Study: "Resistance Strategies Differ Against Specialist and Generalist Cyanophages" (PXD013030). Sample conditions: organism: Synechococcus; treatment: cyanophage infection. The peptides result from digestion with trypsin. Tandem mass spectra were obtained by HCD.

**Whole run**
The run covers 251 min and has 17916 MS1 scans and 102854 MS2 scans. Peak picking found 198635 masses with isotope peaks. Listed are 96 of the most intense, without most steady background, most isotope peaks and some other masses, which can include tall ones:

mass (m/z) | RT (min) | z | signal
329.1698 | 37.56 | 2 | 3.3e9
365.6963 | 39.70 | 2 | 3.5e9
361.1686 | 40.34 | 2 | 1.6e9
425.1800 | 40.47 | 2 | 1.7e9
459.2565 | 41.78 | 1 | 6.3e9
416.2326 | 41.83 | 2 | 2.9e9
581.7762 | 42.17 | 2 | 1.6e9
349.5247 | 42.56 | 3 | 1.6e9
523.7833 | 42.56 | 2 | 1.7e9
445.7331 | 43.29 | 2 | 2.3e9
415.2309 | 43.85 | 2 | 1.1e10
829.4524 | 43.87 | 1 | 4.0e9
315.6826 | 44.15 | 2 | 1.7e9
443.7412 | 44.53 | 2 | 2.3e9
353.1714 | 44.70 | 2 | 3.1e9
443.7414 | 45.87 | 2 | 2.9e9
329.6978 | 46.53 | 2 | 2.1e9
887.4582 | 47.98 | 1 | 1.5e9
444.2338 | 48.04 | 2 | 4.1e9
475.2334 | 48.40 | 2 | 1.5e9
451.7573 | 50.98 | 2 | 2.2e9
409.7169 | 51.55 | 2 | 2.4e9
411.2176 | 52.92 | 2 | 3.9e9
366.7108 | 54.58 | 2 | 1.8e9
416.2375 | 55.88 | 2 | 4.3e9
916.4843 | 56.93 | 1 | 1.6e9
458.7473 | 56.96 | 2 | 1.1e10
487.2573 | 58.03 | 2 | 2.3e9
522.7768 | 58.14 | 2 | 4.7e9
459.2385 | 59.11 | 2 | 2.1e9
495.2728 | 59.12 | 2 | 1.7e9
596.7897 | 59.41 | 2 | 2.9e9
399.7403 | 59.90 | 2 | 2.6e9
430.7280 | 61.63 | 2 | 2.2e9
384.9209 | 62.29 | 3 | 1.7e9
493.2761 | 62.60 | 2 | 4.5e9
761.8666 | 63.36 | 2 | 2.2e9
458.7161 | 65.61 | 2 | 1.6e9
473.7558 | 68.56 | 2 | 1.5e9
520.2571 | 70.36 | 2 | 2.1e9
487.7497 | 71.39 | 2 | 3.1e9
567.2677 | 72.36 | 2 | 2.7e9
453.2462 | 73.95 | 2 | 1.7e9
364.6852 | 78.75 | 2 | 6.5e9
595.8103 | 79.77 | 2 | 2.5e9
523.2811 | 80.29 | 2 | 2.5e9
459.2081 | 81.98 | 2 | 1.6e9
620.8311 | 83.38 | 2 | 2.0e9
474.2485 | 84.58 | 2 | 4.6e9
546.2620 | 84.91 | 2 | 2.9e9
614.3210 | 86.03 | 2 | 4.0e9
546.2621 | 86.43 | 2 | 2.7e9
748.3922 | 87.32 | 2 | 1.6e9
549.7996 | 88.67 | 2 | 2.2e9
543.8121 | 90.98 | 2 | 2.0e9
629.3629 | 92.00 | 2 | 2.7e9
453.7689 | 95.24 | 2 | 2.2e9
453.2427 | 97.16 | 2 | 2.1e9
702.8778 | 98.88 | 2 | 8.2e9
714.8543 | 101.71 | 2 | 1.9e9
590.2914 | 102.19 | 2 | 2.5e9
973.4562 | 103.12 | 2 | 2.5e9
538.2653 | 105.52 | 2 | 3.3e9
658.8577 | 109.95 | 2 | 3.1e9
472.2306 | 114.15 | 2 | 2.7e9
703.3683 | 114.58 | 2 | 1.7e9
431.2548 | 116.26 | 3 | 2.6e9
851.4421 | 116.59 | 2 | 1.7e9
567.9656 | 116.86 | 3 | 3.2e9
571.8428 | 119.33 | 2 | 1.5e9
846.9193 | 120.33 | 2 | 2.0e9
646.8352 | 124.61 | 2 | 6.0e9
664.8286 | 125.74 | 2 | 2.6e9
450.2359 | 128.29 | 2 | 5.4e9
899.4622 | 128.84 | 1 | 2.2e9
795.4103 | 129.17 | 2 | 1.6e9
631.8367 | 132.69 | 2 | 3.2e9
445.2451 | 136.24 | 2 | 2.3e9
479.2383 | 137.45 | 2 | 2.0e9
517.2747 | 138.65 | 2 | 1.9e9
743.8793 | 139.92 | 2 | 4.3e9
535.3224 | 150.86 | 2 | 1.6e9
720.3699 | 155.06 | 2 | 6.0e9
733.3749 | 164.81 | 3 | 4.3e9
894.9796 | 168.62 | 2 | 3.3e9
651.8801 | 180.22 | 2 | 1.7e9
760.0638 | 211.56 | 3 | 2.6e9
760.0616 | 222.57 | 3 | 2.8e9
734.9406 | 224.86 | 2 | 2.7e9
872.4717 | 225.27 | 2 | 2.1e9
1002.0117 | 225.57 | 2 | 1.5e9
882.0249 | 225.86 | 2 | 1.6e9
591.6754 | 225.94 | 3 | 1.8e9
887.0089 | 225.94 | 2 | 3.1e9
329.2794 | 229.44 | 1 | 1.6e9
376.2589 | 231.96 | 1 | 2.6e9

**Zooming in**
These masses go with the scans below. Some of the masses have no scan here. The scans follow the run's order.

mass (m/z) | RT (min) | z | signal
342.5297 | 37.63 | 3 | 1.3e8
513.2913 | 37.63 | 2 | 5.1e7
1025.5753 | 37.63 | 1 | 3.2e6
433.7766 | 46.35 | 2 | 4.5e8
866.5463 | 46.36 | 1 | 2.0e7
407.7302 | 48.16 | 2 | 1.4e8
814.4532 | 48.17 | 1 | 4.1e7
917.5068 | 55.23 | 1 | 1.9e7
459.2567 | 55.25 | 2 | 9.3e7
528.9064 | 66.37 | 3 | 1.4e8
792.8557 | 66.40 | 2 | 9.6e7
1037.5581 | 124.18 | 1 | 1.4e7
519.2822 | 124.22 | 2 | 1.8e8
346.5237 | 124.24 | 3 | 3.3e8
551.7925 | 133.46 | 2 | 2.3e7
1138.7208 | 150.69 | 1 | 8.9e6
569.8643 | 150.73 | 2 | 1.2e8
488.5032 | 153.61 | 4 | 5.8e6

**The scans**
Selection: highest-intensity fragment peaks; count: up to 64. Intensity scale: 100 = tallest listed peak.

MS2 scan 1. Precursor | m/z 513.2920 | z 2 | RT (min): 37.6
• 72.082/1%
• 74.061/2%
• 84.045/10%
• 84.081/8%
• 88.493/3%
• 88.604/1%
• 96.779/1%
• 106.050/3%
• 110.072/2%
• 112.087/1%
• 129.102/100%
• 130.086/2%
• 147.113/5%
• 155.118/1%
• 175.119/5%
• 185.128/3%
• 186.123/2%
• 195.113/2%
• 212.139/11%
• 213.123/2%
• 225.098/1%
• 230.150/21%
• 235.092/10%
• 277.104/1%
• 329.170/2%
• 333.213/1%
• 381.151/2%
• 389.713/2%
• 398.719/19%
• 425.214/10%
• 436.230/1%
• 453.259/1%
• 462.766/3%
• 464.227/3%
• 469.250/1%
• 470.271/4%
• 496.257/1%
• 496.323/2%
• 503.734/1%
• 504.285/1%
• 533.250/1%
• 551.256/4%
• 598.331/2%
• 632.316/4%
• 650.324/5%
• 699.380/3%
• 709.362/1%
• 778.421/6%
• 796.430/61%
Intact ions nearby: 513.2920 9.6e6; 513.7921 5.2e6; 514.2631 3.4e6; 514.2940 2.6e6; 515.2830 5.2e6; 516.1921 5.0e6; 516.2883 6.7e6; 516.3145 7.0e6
Candidate sequences:
  TKPTQHSVK | 99%
Peak assignments: {"y1-H2O": 129.102, "y7": 796.430, "b2": 230.150, "y7++": 398.719, "b2-H2O": 212.139, "imm(Q-NH3)": 84.045, "imm(K-NH3)": 84.081, "y7-H2O": 778.421, "PTQHSV internal": 650.324, "y1": 147.113, "y4": 470.271, "PTQHS internal": 551.256, "y8++": 462.766, "PTQH internal": 464.227, "y6": 699.380, "imm(H)": 110.072, "y1-NH3": 130.086, "a1": 74.061, "b2-NH3": 213.123, "y5": 598.331, "y7-H2O++": 389.713, "y3": 333.213, "precursor-H2O++": 504.285, "imm(V)": 72.082, "HS internal": 225.098}

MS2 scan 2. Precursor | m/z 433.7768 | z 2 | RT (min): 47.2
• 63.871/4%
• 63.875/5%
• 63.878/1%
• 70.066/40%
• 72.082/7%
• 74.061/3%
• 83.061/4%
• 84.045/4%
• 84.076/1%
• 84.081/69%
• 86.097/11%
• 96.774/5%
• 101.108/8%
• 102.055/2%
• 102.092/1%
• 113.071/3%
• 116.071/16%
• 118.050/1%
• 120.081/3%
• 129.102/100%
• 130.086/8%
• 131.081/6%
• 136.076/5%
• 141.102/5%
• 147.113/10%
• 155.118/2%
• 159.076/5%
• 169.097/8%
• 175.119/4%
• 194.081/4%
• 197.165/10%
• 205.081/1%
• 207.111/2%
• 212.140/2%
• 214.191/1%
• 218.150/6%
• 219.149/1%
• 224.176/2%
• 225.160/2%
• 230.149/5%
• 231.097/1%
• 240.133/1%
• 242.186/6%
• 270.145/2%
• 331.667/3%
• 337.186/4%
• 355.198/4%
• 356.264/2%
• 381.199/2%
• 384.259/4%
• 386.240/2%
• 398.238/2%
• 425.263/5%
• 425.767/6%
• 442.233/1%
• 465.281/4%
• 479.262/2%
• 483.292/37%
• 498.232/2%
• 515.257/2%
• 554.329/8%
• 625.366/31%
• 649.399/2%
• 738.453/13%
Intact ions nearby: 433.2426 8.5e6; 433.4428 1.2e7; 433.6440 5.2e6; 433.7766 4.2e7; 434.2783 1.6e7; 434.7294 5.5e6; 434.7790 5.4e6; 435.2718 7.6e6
Candidate sequences:
  KLAAPPAAK | 99%
Peak assignments: {"y1-H2O": 129.102, "imm(K-NH3)": 84.081, "imm(P)": 70.066, "y5": 483.292, "y7": 625.366, "y8": 738.453, "imm(L/I)": 86.097, "y1": 147.113, "y6": 554.329, "a1": 101.108, "y1-NH3": 130.086, "y2": 218.150, "b2": 242.186, "precursor-NH3++": 425.263, "AAPP internal": 337.186, "b4": 384.259, "b2-H2O": 224.176, "b2-NH3": 225.160, "y4": 386.240, "a4": 356.264, "b7": 649.399, "AAP internal": 240.133, "a2": 214.191}

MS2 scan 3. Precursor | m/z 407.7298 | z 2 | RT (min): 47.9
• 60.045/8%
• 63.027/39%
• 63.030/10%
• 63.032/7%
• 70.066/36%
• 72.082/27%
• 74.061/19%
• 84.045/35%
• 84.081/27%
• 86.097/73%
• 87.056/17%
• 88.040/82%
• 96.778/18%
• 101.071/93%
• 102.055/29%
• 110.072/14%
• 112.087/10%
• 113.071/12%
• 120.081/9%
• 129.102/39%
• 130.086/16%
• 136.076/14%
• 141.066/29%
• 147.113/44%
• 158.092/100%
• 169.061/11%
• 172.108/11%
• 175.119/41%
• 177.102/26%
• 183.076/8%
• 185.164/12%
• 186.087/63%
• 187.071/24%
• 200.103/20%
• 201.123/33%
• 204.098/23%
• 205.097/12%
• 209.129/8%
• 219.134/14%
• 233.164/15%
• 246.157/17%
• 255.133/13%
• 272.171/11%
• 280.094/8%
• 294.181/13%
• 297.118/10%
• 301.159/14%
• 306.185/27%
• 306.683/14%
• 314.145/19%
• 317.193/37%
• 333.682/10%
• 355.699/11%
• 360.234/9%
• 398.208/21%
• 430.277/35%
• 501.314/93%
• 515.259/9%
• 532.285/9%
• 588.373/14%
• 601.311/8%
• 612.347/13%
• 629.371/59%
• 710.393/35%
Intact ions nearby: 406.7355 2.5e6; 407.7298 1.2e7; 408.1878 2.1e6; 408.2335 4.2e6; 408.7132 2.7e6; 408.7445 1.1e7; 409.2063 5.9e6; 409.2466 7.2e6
Candidate sequences:
  NAQALAAR | 99%
Peak assignments: {"a2": 158.092, "y5": 501.314, "imm(Q)": 101.071, "imm(L/I)": 86.097, "b2": 186.087, "y6": 629.371, "y1": 175.119, "y3": 317.193, "imm(Q-NH3)": 84.045, "y4": 430.277, "b3": 314.145, "a1": 87.056, "y2": 246.157, "y6-NH3": 612.347, "b2-NH3": 169.061, "imm(R-NH3)": 112.087, "b3-NH3": 297.118}

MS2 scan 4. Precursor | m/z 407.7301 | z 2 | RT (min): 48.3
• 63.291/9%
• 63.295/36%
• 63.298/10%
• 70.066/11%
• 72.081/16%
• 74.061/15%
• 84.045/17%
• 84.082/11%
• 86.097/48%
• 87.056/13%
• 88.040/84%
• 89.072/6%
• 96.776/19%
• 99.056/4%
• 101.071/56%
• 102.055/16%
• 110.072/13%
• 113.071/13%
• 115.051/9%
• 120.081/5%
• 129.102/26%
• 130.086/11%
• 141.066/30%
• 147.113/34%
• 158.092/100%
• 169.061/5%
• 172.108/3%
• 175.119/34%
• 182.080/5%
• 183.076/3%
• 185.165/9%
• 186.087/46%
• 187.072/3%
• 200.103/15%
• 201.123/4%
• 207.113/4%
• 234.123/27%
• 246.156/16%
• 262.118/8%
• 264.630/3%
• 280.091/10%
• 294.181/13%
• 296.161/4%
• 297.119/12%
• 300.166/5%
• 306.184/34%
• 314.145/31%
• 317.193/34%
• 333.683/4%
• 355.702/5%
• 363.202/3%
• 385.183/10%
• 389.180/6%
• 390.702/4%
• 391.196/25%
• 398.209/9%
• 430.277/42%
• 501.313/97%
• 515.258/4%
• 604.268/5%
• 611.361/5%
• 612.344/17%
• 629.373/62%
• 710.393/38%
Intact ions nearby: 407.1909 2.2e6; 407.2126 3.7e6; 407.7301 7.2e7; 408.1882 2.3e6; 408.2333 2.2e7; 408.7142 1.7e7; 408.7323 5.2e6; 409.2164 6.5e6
Same precursor as scan 3 and at about the same time. The peaks in common include that scan's b2, b3, y1, y2, y3, y4, y5 and y6.
Candidate sequences:
  NAQALAAR | 99%
Peak assignments: {"a2": 158.092, "y5": 501.313, "y6": 629.373, "imm(Q)": 101.071, "imm(L/I)": 86.097, "b2": 186.087, "y4": 430.277, "y3": 317.193, "y1": 175.119, "b3": 314.145, "imm(Q-NH3)": 84.045, "y6-NH3": 612.344, "y2": 246.156, "AQ internal": 200.103, "a1": 87.056, "b3-NH3": 297.119, "b4": 385.183, "b2-NH3": 169.061, "y3-NH3": 300.166, "AQ-CO internal": 172.108}

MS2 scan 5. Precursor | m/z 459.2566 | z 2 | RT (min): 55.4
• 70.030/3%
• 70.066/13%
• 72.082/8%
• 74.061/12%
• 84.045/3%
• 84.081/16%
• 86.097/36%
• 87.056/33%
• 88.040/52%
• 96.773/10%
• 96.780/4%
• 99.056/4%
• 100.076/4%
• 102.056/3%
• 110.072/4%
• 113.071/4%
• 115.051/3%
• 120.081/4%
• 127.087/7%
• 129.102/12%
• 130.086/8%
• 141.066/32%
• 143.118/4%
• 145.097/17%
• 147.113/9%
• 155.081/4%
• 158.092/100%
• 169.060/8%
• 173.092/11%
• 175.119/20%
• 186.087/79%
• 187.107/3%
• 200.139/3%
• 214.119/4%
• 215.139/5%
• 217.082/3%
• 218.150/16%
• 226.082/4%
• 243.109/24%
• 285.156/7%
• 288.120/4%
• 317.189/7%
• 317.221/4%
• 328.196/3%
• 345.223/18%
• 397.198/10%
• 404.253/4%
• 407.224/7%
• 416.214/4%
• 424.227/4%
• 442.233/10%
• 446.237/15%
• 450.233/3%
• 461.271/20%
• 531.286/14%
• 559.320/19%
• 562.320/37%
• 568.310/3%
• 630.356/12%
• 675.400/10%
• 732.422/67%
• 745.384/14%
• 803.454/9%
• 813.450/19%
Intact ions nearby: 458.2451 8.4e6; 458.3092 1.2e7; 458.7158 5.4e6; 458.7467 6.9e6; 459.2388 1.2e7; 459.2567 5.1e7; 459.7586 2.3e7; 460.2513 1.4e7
Candidate sequences:
  NAGLTGSVAK | 99%
Peak assignments: {"a2": 158.092, "b2": 186.087, "y8": 732.422, "y6": 562.320, "imm(L/I)": 86.097, "a1": 87.056, "b3": 243.109, "y5": 461.271, "imm(K-NH3)": 84.081, "y2": 218.150, "imm(T)": 74.061, "y1-H2O": 129.102, "y7": 675.400, "y9": 803.454, "y1": 147.113, "imm(V)": 72.082, "y1-NH3": 130.086, "b2-NH3": 169.060, "LT internal": 215.139, "b3-NH3": 226.082, "y3": 317.221, "y4": 404.253, "y2-H2O": 200.139, "SV internal": 187.107}

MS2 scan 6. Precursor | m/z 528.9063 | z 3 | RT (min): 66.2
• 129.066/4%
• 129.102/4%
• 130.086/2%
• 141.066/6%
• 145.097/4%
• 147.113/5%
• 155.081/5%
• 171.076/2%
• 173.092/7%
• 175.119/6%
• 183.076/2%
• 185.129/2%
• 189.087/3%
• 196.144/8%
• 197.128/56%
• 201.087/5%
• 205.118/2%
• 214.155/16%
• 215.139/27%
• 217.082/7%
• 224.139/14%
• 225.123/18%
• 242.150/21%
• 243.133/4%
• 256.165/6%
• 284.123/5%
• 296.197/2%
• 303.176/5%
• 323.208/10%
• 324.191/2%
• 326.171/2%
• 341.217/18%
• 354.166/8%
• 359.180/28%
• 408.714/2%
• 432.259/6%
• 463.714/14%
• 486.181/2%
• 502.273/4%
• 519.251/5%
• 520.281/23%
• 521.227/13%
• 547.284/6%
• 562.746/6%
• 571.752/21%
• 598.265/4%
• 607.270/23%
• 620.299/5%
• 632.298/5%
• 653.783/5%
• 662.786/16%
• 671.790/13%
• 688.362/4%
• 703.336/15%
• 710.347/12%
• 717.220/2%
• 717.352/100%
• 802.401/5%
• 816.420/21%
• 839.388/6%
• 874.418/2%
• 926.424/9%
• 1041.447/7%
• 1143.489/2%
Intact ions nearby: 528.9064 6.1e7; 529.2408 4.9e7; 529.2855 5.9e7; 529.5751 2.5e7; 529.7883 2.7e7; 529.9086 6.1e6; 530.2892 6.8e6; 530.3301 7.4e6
Candidate sequences:
  ELEATDSEYDREK | 99%
Peak assignments: {"a2": 215.139, "y10++": 607.270, "y9++": 571.752, "b2-H2O": 225.123, "y11-H2O++": 662.786, "y7++": 463.714, "y11++": 671.790, "y8++": 521.227, "y5": 710.347, "y7": 926.424, "b3-H2O": 354.166, "y8": 1041.447, "y6": 839.388, "y3": 432.259, "y4": 547.284, "y9-H2O++": 562.746, "y1": 147.113, "y1-H2O": 129.102, "y10-H2O++": 598.265, "b2": 243.133, "y1-NH3": 130.086}

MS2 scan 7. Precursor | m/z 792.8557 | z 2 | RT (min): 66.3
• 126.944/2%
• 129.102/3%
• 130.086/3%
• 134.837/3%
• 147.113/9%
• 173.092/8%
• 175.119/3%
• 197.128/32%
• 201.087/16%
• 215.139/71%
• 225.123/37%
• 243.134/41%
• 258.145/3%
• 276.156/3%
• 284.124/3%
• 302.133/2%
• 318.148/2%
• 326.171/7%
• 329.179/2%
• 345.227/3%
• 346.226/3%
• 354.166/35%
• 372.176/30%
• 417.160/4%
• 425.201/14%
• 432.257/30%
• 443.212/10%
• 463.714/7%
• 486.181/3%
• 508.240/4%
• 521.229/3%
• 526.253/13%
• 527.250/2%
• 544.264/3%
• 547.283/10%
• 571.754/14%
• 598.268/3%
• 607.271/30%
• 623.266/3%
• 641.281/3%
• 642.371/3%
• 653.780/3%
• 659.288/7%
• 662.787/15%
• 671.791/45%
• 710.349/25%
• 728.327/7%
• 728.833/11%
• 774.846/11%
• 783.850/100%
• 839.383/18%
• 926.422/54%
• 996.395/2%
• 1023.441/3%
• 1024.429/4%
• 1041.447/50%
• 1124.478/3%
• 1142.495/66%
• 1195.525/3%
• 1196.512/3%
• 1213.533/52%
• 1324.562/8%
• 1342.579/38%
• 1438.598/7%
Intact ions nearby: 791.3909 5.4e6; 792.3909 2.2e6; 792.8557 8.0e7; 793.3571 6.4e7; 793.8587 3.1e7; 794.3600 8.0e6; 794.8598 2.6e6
The same neutral mass as scan 6, in a different charge state and at about the same time. Recurring here: scan 6's y6, y7, y7++, y8, y8++, y9++, y10++ and y11++.
Candidate sequences:
  ELEATDSEYDREK | 99%
Peak assignments: {"precursor-H2O++": 783.850, "a2": 215.139, "y9": 1142.495, "y7": 926.422, "y10": 1213.533, "y8": 1041.447, "y11++": 671.791, "b2": 243.134, "y11": 1342.579, "b2-H2O": 225.123, "b3-H2O": 354.166, "b3": 372.176, "y10++": 607.271, "y3": 432.257, "y5": 710.349, "y6": 839.383, "EA internal": 201.087, "y11-H2O++": 662.787, "y9++": 571.754, "b4-H2O": 425.201, "b5-H2O": 526.253, "y12++ isotope": 728.833, "y4": 547.283, "b4": 443.212, "y1": 147.113, "AT internal": 173.092, "y11-H2O": 1324.562, "b6": 659.288, "y7++": 463.714, "y12++": 728.327, "b12": 1438.598, "EATD internal": 417.160, "y8-NH3": 1024.429, "y1-H2O": 129.102, "y2": 276.156, "y8++": 521.229, "y2-H2O": 258.145, "y10-NH3": 1196.512, "y8-H2O": 1023.441, "b5": 544.264, "y9-H2O": 1124.478, "y10-H2O++": 598.268, "y10-H2O": 1195.525, "y1-NH3": 130.086, "b6-H2O": 641.281, "EAT-H2O internal": 284.124, "EAT internal": 302.133}

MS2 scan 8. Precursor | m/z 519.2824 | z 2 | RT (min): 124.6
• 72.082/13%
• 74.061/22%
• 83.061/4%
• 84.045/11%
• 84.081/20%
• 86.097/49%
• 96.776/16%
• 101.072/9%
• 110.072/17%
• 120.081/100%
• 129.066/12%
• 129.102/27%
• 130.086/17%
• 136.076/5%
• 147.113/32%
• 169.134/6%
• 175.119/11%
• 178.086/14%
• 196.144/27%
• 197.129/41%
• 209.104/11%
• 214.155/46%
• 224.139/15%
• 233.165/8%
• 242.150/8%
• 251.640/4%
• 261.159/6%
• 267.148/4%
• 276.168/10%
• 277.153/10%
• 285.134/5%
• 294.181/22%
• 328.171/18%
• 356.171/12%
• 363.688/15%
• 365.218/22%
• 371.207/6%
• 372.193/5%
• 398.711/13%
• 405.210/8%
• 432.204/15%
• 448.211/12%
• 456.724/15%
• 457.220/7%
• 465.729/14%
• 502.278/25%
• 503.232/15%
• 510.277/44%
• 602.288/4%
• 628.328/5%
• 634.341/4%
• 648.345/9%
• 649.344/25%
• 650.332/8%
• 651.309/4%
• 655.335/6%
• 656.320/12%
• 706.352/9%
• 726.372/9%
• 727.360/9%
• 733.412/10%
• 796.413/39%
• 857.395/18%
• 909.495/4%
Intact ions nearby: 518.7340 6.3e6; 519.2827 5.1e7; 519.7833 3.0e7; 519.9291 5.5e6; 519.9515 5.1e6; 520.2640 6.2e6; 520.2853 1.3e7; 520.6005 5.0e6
Candidate sequences:
  QIFFHAFK | 99%
Peak assignments: {"imm(F)": 120.081, "imm(L/I)": 86.097, "a2": 214.155, "precursor-H2O++": 510.277, "y6": 796.413, "y1": 147.113, "y1-H2O": 129.102, "y4": 502.278, "y5": 649.344, "y2": 294.181, "y3": 365.218, "imm(K-NH3)": 84.081, "b5-H2O++": 328.171, "imm(H)": 110.072, "y1-NH3": 130.086, "b6-H2O++": 363.688, "b2-H2O": 224.139, "FFH internal": 432.204, "y6++": 398.711, "FHA internal": 356.171, "b5-NH3": 656.320, "HA internal": 209.104, "imm(Q-NH3)": 84.045, "y2-NH3": 277.153, "y2-H2O": 276.168, "b6-NH3": 727.360, "b6-H2O": 726.372, "a1": 101.072, "IF-CO internal": 233.165, "b2": 242.150, "IF internal": 261.159, "b3-H2O": 371.207, "b5-H2O": 655.335, "b3-NH3": 372.193, "FH internal": 285.134, "y7": 909.495, "y4++": 251.640}

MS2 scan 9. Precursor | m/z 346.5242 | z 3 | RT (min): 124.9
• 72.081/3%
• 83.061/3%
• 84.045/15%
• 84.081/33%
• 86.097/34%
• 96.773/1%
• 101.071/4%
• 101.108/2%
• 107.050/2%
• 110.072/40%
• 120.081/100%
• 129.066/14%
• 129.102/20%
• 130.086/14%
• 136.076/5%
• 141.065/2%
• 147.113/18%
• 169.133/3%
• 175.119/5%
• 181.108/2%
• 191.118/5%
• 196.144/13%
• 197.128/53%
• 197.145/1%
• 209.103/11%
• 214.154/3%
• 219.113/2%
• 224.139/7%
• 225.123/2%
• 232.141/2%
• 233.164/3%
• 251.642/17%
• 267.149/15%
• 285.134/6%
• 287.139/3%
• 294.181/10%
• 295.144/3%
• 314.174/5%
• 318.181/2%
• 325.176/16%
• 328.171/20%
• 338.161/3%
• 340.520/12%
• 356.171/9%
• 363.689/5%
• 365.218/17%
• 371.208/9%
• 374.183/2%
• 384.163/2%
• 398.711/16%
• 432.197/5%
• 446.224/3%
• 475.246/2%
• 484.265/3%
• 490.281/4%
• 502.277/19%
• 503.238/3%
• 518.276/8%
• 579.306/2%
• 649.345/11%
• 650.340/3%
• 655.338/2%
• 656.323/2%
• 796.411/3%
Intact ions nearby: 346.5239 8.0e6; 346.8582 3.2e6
The same neutral mass as scan 8, in a different charge state and at about the same time. Recurring here: scan 8's y1, y2, y3, y4, y4++, y5, y6 and y6++.
Candidate sequences:
  QIFFHAFK | 99%
Peak assignments: {"imm(F)": 120.081, "imm(H)": 110.072, "imm(L/I)": 86.097, "imm(K-NH3)": 84.081, "y1-H2O": 129.102, "b5-H2O++": 328.171, "y4": 502.277, "y1": 147.113, "y3": 365.218, "y4++": 251.642, "y5++": 325.176, "y6++": 398.711, "imm(Q-NH3)": 84.045, "FF-CO internal": 267.149, "y1-NH3": 130.086, "precursor-H2O+++": 340.520, "y5": 649.345, "HA internal": 209.103, "y2": 294.181, "FHA internal": 356.171, "b3-H2O": 371.208, "b4-H2O": 518.276, "b2-H2O": 224.139, "FH internal": 285.134, "b6-H2O++": 363.689, "AF-CO internal": 191.118, "a1": 101.071, "a2": 214.154, "FFHA internal": 503.238, "b7++": 446.224, "y4-H2O": 484.265, "y6": 796.411, "FF internal": 295.144, "b2-NH3": 225.123, "b5-NH3": 656.323, "AF internal": 219.113, "HA-CO internal": 181.108, "b5-H2O": 655.338, "imm(K)": 101.108}

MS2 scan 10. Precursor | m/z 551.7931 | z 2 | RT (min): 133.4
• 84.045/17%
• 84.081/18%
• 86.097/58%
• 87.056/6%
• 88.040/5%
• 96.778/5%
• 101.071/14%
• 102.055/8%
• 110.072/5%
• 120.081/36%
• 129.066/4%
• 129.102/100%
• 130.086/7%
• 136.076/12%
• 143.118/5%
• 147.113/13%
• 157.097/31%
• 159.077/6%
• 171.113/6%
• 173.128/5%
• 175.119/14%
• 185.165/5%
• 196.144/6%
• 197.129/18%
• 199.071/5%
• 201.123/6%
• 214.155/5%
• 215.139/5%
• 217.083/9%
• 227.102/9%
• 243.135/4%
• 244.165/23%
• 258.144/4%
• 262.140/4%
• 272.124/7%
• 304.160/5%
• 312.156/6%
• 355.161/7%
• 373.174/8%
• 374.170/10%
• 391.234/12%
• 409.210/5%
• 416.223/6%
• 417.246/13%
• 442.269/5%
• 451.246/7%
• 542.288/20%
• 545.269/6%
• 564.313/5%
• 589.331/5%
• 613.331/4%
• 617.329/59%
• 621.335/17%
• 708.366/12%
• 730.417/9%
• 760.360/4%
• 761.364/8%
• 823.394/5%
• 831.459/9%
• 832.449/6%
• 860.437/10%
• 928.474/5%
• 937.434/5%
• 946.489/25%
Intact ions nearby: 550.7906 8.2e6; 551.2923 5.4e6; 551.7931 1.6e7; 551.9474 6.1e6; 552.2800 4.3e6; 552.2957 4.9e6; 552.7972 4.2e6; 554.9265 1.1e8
Candidate sequences:
  GVDTLPEFPK | 99%
Peak assignments: {"a2": 129.102, "y5": 617.329, "imm(L/I)": 86.097, "imm(F)": 120.081, "b2": 157.097, "y8": 946.489, "y2": 244.165, "TL-H2O internal": 197.129, "imm(K-NH3)": 84.081, "imm(E-H2O)": 84.045, "y1": 147.113, "y3": 391.234, "PEF internal": 374.170, "PE internal": 227.102, "DT internal": 217.083, "y7": 831.459, "y6": 730.417, "b4": 373.174, "imm(E)": 102.055, "b3": 272.124, "b4-H2O": 355.161, "y1-NH3": 130.086, "TL internal": 215.139, "imm(D)": 88.040, "DT-H2O internal": 199.071, "y8-H2O": 928.474}

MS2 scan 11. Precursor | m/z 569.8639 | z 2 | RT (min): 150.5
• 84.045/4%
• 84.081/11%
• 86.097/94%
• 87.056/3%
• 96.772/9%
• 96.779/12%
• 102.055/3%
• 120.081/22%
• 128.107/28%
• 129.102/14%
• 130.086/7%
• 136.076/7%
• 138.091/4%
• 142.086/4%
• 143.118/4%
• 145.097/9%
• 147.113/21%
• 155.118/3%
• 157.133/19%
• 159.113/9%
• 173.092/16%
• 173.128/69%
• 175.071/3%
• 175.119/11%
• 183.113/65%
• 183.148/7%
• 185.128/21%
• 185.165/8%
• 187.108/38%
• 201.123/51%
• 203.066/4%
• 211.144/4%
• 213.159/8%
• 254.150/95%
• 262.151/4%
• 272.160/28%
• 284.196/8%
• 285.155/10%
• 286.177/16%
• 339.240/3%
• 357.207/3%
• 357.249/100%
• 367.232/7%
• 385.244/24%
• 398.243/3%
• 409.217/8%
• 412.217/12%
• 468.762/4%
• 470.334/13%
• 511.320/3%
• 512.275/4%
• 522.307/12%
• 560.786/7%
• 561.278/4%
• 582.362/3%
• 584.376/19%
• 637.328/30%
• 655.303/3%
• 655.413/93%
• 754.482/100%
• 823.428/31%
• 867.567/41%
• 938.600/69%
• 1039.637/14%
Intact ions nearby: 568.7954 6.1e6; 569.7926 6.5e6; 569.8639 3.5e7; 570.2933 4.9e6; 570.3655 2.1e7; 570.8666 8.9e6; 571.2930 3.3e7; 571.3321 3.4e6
Candidate sequences:
  VTALVANLPIK | 99%
Peak assignments: {"y3": 357.249, "y7": 754.482, "b3-H2O": 254.150, "imm(L/I)": 86.097, "y6": 655.413, "a2": 173.128, "y9": 938.600, "b2-H2O": 183.113, "b2": 201.123, "y8": 867.567, "b3": 272.160, "b4": 385.244, "AL internal": 185.128, "y1": 147.113, "y5": 584.376, "AL-CO internal": 157.133, "TAL internal": 286.177, "TA internal": 173.092, "y1-H2O": 129.102, "y4": 470.334, "imm(K-NH3)": 84.081, "VAN internal": 285.155, "TA-CO internal": 145.097, "LV internal": 213.159, "ALV internal": 284.196, "LV-CO internal": 185.165, "y1-NH3": 130.086, "b4-H2O": 367.232, "LP-CO internal": 183.148, "LP internal": 211.144, "imm(N)": 87.056, "y3-H2O": 339.240, "y10-H2O++": 511.320}

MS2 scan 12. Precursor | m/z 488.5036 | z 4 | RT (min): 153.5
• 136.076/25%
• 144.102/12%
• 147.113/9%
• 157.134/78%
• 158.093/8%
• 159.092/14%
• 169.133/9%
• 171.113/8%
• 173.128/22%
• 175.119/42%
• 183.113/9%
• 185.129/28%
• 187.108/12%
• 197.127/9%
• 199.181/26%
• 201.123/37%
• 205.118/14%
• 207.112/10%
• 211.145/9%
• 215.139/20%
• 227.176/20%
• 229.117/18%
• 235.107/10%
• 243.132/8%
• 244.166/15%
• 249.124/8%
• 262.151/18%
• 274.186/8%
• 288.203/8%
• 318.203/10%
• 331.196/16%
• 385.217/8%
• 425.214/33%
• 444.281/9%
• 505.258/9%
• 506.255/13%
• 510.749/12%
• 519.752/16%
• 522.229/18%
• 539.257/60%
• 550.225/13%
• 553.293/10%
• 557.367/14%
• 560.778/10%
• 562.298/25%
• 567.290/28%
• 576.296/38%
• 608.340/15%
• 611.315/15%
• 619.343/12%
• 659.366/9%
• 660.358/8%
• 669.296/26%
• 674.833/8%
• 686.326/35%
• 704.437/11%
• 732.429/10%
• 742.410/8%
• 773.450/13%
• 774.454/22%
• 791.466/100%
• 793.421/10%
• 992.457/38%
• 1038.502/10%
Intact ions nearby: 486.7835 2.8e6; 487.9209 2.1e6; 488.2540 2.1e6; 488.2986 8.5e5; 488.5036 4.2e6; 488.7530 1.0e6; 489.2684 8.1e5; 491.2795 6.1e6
Candidate sequences:
  IGEHKEWGTLIFNYSR as its M+1 isotope | 99%
Peak assignments: {"y4": 539.257, "y1": 175.119, "b10++": 576.296, "y5": 686.326, "y3": 425.214, "b10-H2O++": 567.290, "y5-NH3": 669.296, "imm(Y)": 136.076, "y4-NH3": 522.229, "y2": 262.151, "b9++": 519.752, "imm(W)": 159.092, "b9-H2O++": 510.749, "b9": 1038.502, "y1-NH3": 158.093, "b2": 171.113}

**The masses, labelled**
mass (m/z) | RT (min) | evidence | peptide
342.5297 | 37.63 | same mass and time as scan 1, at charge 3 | TKPTQHSVK
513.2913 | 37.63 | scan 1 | TKPTQHSVK
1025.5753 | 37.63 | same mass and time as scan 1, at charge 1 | TKPTQHSVK
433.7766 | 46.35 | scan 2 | KLAAPPAAK
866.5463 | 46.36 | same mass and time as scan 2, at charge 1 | KLAAPPAAK
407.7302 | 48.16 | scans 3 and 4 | NAQALAAR
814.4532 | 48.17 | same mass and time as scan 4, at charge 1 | NAQALAAR
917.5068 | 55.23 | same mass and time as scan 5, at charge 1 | NAGLTGSVAK
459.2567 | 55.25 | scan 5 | NAGLTGSVAK
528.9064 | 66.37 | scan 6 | ELEATDSEYDREK
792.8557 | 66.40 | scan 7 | ELEATDSEYDREK
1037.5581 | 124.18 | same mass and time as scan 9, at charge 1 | QIFFHAFK
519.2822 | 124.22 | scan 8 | QIFFHAFK
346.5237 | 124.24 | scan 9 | QIFFHAFK
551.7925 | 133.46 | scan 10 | GVDTLPEFPK
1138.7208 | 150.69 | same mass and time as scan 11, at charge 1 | VTALVANLPIK
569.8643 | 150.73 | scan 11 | VTALVANLPIK
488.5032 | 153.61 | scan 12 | IGEHKEWGTLIFNYSR as its M+1 isotope